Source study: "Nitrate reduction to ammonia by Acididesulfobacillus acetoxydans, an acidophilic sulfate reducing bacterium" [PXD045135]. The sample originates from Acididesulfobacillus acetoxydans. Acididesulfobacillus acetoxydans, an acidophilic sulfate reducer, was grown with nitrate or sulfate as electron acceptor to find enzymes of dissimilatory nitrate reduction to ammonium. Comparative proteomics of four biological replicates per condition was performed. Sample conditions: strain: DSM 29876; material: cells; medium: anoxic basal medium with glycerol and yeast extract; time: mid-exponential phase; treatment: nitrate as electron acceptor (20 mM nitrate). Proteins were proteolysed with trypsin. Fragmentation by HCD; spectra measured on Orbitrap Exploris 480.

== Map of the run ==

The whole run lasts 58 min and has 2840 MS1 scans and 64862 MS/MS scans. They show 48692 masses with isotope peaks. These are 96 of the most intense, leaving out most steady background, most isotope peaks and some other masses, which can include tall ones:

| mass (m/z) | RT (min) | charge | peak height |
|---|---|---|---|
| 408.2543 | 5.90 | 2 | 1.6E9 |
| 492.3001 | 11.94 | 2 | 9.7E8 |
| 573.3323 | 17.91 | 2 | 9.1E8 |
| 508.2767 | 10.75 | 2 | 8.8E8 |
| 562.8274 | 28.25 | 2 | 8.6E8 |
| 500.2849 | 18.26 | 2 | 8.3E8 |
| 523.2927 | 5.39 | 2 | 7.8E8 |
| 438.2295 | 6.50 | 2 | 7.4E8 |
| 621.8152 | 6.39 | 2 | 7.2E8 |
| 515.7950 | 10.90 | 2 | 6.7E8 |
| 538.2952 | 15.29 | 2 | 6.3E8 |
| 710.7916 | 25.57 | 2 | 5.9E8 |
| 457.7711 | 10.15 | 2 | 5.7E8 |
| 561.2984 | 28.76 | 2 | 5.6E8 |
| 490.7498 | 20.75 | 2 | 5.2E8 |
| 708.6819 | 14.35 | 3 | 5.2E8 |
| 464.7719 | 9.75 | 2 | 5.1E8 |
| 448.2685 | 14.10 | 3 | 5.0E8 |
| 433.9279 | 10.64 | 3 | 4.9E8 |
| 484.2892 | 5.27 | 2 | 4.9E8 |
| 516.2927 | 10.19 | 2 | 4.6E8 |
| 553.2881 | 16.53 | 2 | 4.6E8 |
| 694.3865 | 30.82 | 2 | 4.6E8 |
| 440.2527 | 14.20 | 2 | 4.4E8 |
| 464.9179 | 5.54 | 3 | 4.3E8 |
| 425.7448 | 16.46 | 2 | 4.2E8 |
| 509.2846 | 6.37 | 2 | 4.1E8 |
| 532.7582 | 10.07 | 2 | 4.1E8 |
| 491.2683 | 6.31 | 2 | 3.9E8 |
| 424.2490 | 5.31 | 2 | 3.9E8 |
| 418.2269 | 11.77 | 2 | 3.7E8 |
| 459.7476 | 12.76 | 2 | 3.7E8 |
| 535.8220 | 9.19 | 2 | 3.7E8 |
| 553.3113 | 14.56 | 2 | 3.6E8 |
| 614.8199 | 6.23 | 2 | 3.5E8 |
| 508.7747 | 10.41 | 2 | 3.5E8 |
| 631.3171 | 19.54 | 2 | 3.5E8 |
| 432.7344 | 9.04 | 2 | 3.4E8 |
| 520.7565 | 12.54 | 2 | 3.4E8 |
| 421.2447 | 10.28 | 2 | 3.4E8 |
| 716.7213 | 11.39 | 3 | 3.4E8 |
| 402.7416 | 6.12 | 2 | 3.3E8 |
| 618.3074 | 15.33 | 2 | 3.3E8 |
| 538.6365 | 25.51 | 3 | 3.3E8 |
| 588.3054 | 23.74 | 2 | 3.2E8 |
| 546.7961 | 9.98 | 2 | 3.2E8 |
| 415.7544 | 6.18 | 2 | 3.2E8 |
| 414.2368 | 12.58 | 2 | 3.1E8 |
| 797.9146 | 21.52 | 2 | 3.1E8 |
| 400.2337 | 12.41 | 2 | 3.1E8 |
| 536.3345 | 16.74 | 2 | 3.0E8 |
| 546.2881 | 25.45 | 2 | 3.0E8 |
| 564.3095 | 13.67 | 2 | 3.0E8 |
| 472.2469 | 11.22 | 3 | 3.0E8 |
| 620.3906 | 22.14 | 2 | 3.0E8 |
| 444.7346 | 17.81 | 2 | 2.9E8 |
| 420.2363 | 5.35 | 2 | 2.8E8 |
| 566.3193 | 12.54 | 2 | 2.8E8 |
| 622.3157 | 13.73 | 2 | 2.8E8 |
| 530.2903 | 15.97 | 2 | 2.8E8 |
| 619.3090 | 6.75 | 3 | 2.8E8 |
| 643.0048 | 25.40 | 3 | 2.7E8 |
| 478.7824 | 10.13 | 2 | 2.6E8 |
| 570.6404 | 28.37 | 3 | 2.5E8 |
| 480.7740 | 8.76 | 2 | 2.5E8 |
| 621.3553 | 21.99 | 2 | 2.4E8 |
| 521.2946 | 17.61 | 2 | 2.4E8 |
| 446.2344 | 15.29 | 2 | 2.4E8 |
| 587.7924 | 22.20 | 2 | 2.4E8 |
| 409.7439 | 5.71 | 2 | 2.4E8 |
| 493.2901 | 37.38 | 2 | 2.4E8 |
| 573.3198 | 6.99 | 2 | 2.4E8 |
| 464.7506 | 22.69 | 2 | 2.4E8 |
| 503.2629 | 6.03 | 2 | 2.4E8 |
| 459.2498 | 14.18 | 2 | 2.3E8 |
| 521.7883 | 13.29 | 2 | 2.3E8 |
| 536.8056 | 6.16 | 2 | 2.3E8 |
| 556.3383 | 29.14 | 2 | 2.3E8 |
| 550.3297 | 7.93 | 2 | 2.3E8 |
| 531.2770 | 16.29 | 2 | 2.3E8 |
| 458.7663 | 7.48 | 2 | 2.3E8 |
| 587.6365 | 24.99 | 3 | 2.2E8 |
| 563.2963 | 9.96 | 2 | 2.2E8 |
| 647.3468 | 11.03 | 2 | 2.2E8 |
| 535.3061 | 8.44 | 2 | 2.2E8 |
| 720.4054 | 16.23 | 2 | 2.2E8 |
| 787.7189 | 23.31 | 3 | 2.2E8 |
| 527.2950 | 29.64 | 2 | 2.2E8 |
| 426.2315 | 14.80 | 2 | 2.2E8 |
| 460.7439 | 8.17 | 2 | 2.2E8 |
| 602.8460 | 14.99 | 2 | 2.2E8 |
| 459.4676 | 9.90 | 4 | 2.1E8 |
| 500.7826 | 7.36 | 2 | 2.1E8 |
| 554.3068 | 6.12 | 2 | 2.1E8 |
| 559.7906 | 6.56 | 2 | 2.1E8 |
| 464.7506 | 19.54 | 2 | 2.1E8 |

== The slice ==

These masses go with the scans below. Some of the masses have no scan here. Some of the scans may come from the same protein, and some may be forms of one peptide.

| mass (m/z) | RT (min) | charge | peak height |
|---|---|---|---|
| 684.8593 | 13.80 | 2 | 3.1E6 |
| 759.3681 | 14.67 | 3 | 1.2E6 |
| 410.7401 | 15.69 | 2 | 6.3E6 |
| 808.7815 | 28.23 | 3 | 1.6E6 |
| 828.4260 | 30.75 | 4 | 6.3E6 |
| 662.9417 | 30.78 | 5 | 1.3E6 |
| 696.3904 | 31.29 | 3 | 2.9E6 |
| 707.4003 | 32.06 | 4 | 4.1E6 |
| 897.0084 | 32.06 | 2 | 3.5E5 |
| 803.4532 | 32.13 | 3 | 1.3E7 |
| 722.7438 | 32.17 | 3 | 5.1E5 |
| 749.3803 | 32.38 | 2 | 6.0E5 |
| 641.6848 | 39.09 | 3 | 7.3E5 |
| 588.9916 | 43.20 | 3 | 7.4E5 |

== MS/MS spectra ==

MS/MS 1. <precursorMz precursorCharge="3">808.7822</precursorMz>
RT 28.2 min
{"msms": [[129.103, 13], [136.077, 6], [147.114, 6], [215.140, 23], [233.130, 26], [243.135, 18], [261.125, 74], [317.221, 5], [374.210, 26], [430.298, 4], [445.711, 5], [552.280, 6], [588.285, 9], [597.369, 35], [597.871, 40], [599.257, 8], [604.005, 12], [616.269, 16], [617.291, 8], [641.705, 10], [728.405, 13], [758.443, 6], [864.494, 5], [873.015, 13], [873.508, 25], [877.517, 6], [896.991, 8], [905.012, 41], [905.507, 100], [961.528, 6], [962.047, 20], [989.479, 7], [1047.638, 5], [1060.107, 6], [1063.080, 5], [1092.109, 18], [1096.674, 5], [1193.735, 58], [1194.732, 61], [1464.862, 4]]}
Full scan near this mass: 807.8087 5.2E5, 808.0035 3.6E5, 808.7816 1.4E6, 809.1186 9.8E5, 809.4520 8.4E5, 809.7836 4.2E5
Top hit: LEPYIPTM(+15.99)NGVPPLKAQEIGLK
Confidence in the match: fairly high
Peak identities: y1-18 129.103; Imm-Y 136.077; y1 147.114; a2 215.140; b2 243.135; y3 317.221; int PYI 374.210; y4 430.298; y11^2 597.369; y11^2 isotope 597.871; y7 758.443; y17^2 905.012; y10 1096.674; y11 1193.735; y11 isotope 1194.732

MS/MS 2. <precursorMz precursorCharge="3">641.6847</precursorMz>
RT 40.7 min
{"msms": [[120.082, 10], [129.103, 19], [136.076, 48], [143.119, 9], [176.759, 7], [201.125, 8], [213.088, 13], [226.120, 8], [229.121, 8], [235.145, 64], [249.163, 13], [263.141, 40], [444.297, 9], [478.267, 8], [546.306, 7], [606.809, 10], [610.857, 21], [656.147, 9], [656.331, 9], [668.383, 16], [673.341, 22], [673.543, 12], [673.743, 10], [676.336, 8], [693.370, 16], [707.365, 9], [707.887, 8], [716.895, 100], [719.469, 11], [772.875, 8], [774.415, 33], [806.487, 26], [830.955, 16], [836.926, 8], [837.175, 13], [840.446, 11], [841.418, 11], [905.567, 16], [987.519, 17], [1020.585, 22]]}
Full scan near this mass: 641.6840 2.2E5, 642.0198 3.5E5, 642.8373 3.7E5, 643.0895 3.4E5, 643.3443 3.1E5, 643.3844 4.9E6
Top hit: VYIDPDSLDVSFKVIGR
Confidence in the match: high
Peak identities: Imm-F 120.082; Imm-Y 136.076; int SL 201.125; int DP 213.088; int ID 229.121; a2 235.145; b2 263.141; y4 444.297; y11^2 610.857; y12^2 668.383; y13-18^2 707.887; y13^2 716.895; y6 719.469; y14^2 774.415; y7 806.487; y15^2 830.955; y8 905.567; y9 1020.585

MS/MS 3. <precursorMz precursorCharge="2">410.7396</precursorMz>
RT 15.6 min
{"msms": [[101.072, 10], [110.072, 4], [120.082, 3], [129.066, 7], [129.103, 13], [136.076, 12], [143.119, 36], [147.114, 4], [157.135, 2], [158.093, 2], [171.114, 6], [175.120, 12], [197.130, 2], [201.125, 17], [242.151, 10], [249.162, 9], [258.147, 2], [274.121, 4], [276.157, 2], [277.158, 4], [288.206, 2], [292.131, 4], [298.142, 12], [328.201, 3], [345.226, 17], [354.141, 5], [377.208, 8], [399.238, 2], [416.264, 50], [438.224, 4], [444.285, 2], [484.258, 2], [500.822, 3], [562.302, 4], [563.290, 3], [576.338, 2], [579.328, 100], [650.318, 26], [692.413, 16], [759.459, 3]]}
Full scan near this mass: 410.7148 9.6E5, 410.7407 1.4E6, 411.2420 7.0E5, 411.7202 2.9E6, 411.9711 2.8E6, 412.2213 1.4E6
Top hit: GAIYAGIR
Confidence in the match: high
Peak identities: a2 101.072; b2 129.066; Imm-Y 136.076; int GI-28 143.119; y1-17 158.093; int GI 171.114; y1 175.120; b3 242.151; int IY-28 249.162; int IY 277.158; y2 288.206; int YAG 292.131; y3-17 328.201; y3 345.226; y4-17 399.238; y4 416.264; y5-17 562.302; y5 579.328; y6 692.413

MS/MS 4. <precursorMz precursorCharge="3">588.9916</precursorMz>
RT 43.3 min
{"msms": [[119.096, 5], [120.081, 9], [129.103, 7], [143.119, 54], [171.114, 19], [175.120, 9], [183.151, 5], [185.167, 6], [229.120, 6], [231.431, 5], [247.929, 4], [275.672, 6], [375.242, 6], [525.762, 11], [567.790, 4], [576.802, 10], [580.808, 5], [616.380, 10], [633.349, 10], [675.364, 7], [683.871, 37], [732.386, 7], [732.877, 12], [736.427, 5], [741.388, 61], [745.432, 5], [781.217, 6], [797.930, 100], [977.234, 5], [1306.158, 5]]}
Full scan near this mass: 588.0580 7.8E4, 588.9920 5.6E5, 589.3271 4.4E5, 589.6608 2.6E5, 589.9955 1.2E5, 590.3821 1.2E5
Top hit: AVIDTINGLTEQILSR + a sodium ion in place of a proton (+21.982 Da) (site open)
Confidence in the match: fairly high
Peak identities: a2 143.119; b2 171.114; y1 175.120; int ID 229.120; y3 375.242; y10^2 576.802; y5 616.380; y11^2 633.349; y12-17^2 675.364; y12^2 683.871; y13-18^2 732.386; y13-17^2 732.877; y13^2 741.388; y14^2 797.930

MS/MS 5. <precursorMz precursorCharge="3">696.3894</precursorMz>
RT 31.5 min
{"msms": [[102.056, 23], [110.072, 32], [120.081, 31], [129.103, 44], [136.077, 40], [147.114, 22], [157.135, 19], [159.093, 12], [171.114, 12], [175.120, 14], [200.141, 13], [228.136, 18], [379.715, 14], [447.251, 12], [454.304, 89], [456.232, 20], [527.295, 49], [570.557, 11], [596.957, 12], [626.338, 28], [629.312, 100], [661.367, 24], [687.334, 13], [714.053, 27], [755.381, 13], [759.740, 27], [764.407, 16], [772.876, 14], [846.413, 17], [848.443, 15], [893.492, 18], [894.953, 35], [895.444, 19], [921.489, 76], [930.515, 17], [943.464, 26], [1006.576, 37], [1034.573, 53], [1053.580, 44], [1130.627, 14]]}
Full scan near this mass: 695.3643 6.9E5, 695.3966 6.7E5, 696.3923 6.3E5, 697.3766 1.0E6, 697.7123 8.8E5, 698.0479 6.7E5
Top hit: YVRLEPYIPTMNGVPPLK
Confidence in the match: fairly high
Peak identities: Imm-E 102.056; y1-18 129.103; Imm-Y 136.077; y1 147.114; b6^2 379.715; y4 454.304; y10^2 527.295; b5 661.367; a7 893.492; b7 921.489; a8 1006.576; b8 1034.573; y10 1053.580

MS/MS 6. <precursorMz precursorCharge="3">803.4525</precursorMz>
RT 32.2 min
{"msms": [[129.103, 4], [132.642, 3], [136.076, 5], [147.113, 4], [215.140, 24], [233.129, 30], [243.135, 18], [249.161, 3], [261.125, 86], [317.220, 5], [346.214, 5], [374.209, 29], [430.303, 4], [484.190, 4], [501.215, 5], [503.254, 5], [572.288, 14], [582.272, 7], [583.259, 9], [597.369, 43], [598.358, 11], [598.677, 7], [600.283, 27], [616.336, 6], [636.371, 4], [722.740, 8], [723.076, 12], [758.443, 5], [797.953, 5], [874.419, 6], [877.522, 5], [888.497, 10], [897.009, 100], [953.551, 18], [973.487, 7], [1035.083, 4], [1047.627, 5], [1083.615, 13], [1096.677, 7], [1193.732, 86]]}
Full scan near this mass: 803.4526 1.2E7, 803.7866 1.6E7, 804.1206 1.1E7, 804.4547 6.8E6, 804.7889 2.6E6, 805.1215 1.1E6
Against scan 1, this peptide measures about 15.99 Da lighter. The peaks in common include that scan's b2, y1, y3, y4, y7, y10, y11 and y11^2. Shifted by that mass, divided by the ion's charge: that scan's y17^2 to 897.009.
Top hit: LEPYIPTMNGVPPLKAQEIGLK
Confidence in the match: high
Peak identities: y1-18 129.103; Imm-Y 136.076; y1 147.113; a2 215.140; int PY-28 233.129; b2 243.135; int PY 261.125; y3 317.220; int PYI 374.209; y4 430.303; int PTMNG 501.215; b4 503.254; y11^2 597.369; int PTMNGV 600.283; b5 616.336; y20^3 722.740; y20^3 isotope 723.076; y7 758.443; y15^2 797.953; y17-17^2 888.497; y17^2 897.009; y18^2 953.551; y19^2 1035.083; y20^2 1083.615; y10 1096.677; y11 1193.732

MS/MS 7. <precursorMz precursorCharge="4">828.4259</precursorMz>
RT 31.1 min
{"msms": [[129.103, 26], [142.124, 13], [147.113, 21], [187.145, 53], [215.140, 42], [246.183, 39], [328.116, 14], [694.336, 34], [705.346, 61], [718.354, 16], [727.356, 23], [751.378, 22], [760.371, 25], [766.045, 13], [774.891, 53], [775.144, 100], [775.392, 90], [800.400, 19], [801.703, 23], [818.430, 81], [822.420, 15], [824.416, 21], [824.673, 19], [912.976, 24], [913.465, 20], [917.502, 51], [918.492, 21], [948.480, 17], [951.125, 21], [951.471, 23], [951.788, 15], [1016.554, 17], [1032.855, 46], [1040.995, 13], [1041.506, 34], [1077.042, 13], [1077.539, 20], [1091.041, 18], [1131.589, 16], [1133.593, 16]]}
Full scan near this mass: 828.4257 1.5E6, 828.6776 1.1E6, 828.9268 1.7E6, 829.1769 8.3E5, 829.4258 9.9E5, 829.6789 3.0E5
Top hit: LTPDDKEFVLAWAHQAGGDKDVVITENDVK
Confidence in the match: fairly high
Peak identities: y1-18 129.103; y1 147.113; a2 187.145; b2 215.140; y2 246.183; int PDD 328.116; y6 705.346; y20^3 718.354; b20^3 727.356; y28^4 774.891; y28^4 isotope 775.144; y28^4 2nd isotope 775.392; y7 818.430; y17^2 912.976; y8 917.502; y18^2 948.480; y9 1016.554; y28^3 1032.855; y19^2 1041.506; y20^2 1077.042; y20^2 isotope 1077.539; y10 1131.589; y21^2 1133.593

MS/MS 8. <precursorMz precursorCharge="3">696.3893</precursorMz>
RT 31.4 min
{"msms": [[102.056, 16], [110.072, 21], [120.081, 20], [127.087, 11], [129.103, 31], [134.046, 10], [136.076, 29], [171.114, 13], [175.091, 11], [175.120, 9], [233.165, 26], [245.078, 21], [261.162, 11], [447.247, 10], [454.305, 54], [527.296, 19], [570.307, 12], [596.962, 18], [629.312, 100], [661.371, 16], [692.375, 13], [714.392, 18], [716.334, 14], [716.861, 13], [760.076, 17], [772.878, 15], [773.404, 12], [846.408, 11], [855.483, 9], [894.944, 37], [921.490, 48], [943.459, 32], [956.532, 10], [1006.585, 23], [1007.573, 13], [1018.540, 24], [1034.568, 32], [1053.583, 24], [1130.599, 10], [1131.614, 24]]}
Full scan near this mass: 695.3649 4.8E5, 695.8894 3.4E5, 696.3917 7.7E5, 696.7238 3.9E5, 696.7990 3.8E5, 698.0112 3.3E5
Same precursor as scan 5 and at about the same time. The peaks in common include scan 5's b5, b7, b8, y4, y10 and y10^2.
Top hit: YVRLEPYIPTMNGVPPLK
Confidence in the match: fairly high
Peak identities: Imm-E 102.056; y1-18 129.103; Imm-Y 136.076; y4 454.305; y10^2 527.296; b5 661.371; y8 855.483; b7 921.490; y9 956.532; a8 1006.585; b8 1034.568; y10 1053.583; b9 1131.614

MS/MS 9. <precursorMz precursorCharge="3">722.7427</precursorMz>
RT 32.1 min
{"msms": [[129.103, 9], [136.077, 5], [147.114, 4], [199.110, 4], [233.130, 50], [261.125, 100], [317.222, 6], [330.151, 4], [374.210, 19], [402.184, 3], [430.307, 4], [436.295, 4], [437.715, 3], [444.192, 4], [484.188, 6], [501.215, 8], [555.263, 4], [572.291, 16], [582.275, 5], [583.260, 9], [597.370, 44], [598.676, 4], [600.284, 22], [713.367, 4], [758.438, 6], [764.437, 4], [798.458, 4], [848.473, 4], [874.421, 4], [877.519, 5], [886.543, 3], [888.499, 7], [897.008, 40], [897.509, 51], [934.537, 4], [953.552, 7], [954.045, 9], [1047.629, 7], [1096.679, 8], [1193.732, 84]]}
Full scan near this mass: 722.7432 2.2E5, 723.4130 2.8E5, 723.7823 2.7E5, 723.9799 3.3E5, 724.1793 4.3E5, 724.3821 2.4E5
Against scan 6, this peptide measures about 242.13 Da lighter. Recurring here: scan 6's y3, y4, y7, y10, y11, y11^2, y17^2 and y18^2. Shifted by that mass: that scan's b4 to 261.125 (b2 here), b5 to 374.210 (b3 here).
Top hit: PYIPTMNGVPPLKAQEIGLK
Confidence in the match: high
Peak identities: y1-18 129.103; Imm-Y 136.077; y1 147.114; int PT 199.110; a2 233.130; b2 261.125; y3 317.222; int PTM 330.151; b3 374.210; int MNGV 402.184; y4 430.307; int PPLK 436.295; int PTMN 444.192; int PTMNG 501.215; y11^2 597.370; int PTMNGV 600.284; y7 758.438; b8 874.421; y8 886.543; y17-17^2 888.499; y17^2 897.008; y17^2 isotope 897.509; y18^2 953.552; y10 1096.679; y11 1193.732

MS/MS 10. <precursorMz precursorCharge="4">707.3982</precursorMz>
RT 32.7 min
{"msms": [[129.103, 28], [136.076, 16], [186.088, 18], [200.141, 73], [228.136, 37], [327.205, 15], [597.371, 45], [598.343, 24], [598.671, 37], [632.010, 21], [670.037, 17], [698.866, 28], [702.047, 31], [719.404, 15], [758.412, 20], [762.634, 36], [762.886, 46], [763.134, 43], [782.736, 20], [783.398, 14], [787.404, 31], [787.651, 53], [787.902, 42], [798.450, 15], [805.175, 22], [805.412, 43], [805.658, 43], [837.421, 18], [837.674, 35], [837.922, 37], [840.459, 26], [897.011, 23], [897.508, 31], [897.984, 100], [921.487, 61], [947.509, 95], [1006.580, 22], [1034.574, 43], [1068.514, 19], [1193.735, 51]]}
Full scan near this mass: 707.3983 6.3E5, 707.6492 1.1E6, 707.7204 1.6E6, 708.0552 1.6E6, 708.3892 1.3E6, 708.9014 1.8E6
Relative to scan 6, this peptide measures about 418.23 Da heavier. Shared peaks include scan 6's y11, y11^2 and y17^2. Moved by the same mass: that scan's b4 to 921.487 (b7 here), b5 to 1034.574 (b8 here).
Top hit: YVRLEPYIPTMNGVPPLKAQEIGLK
Confidence in the match: low
Peak identities: y1-18 129.103; Imm-Y 136.076; y11^2 597.371; y17^3 598.343; y17^2 897.011; y17^2 isotope 897.508; b7 921.487; a8 1006.580; b8 1034.574; y11 1193.735

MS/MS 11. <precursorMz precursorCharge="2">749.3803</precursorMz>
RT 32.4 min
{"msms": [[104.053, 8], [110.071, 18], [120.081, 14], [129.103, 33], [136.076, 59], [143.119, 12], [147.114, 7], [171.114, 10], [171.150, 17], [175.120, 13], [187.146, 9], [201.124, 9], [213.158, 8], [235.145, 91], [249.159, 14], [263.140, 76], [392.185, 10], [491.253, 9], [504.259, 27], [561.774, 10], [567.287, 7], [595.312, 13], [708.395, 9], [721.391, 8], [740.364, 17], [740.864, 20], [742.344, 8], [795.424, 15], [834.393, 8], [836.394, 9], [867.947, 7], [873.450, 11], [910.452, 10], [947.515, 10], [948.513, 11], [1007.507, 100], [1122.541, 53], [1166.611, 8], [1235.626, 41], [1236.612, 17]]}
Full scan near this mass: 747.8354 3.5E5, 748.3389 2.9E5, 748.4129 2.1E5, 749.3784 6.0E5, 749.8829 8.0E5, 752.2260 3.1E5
Against scan 2, this peptide measures about 425.29 Da lighter. Recurring here: scan 2's b2. Shifted by that mass, divided by the ion's charge: scan 2's y9 to 595.312 (y5 here), y13^2 to 504.259 (y9^2 here), y14^2 to 561.774 (y10^2 here).
Top hit: VYIDPDSLDVSFK
Confidence in the match: high
Peak identities: Imm-F 120.081; y1-18 129.103; Imm-Y 136.076; y1 147.114; int SL 201.124; a2 235.145; b2 263.140; int YID 392.185; b4 491.253; y9^2 504.259; y10^2 561.774; y5 595.312; y6 708.395; precursor-17^2 740.864; y7 795.424; y8 910.452; y9 1007.507; y10 1122.541; y11 1235.626

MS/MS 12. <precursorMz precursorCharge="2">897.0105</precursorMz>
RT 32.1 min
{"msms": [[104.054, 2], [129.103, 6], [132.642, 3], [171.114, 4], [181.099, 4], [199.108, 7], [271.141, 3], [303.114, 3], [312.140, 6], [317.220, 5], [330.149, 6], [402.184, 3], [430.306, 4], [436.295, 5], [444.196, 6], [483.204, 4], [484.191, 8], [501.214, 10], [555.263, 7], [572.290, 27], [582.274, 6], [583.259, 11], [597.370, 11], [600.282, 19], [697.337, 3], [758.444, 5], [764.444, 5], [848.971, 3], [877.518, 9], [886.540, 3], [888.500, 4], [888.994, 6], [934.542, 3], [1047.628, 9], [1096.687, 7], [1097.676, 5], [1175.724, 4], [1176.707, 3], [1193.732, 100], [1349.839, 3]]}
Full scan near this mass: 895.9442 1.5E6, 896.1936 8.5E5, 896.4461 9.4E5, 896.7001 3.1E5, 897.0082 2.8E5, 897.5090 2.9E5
Compared with scan 9, the neutral mass is about 373.20 Da lighter. Shared peaks include scan 9's y3, y4, y7, y8, y10, y11 and y11^2. Moved by the same mass: scan 9's b8 to 501.214 (b5 here).
Top hit: PTMNGVPPLKAQEIGLK
Confidence in the match: high
Peak identities: Imm-M 104.054; y1-18 129.103; a2 171.114; b2-18 181.099; b2 199.108; int NGV 271.141; int MNG 303.114; b3-18 312.140; y3 317.220; b3 330.149; int MNGV 402.184; y4 430.306; int PPLK 436.295; b4 444.196; b5-18 483.204; b5-17 484.191; b5 501.214; a6 572.290; b6-18 582.274; b6-17 583.259; y11^2 597.370; b6 600.282; b7 697.337; y7 758.444; y8 886.540; precursor-17^2 888.500; precursor-17^2 isotope 888.994; y10 1096.687; y11-18 1175.724; y11-17 1176.707; y11 1193.732; y13 1349.839

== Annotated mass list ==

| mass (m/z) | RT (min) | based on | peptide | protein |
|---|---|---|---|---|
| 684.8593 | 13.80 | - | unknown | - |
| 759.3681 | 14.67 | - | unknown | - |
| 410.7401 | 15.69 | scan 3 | GAIYAGIR | 2Fe-2S ferredoxin-type iron-sulfur binding domain protein (A0A8S0WPD4) |
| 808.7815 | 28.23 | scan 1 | LEPYIPTM(+15.99)NGVPPLKAQEIGLK | 2Fe-2S ferredoxin-type iron-sulfur binding domain protein (A0A8S0WPD4) |
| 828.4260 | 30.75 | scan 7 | LTPDDKEFVLAWAHQAGGDKDVVITENDVK | 2Fe-2S ferredoxin-type iron-sulfur binding domain protein (A0A8S0WPD4) |
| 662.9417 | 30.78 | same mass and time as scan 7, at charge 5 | LTPDDKEFVLAWAHQAGGDKDVVITENDVK | 2Fe-2S ferredoxin-type iron-sulfur binding domain protein (A0A8S0WPD4) |
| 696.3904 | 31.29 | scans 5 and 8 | YVRLEPYIPTMNGVPPLK | 2Fe-2S ferredoxin-type iron-sulfur binding domain protein (A0A8S0WPD4) |
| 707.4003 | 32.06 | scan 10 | YVRLEPYIPTMNGVPPLKAQEIGLK (uncertain) | 2Fe-2S ferredoxin-type iron-sulfur binding domain protein (A0A8S0WPD4), if the peptide is right |
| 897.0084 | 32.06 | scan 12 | PTMNGVPPLKAQEIGLK | 2Fe-2S ferredoxin-type iron-sulfur binding domain protein (A0A8S0WPD4) |
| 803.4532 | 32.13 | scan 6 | LEPYIPTMNGVPPLKAQEIGLK | 2Fe-2S ferredoxin-type iron-sulfur binding domain protein (A0A8S0WPD4) |
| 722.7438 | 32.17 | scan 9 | PYIPTMNGVPPLKAQEIGLK | 2Fe-2S ferredoxin-type iron-sulfur binding domain protein (A0A8S0WPD4) |
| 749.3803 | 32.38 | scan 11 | VYIDPDSLDVSFK | 2Fe-2S ferredoxin-type iron-sulfur binding domain protein (A0A8S0WPD4) |
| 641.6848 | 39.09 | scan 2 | VYIDPDSLDVSFKVIGR | 2Fe-2S ferredoxin-type iron-sulfur binding domain protein (A0A8S0WPD4) |
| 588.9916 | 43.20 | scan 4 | AVIDTINGLTEQILSR plus a sodium ion in place of a proton (+21.982 Da), site not determined | 2Fe-2S ferredoxin-type iron-sulfur binding domain protein (A0A8S0WPD4) |

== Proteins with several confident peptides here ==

- Scans 1, 2, 3, 4, 5, 6, 7, 8, 9, 11 and 12: 9 peptides of 2Fe-2S ferredoxin-type iron-sulfur binding domain protein (DEACI_1302, A0A8S0WPD4). These scans cover residues 271-286, 316-340, 426-442, 485-514 and 521-528 of its 638 residues. Scan 10 may belong here too.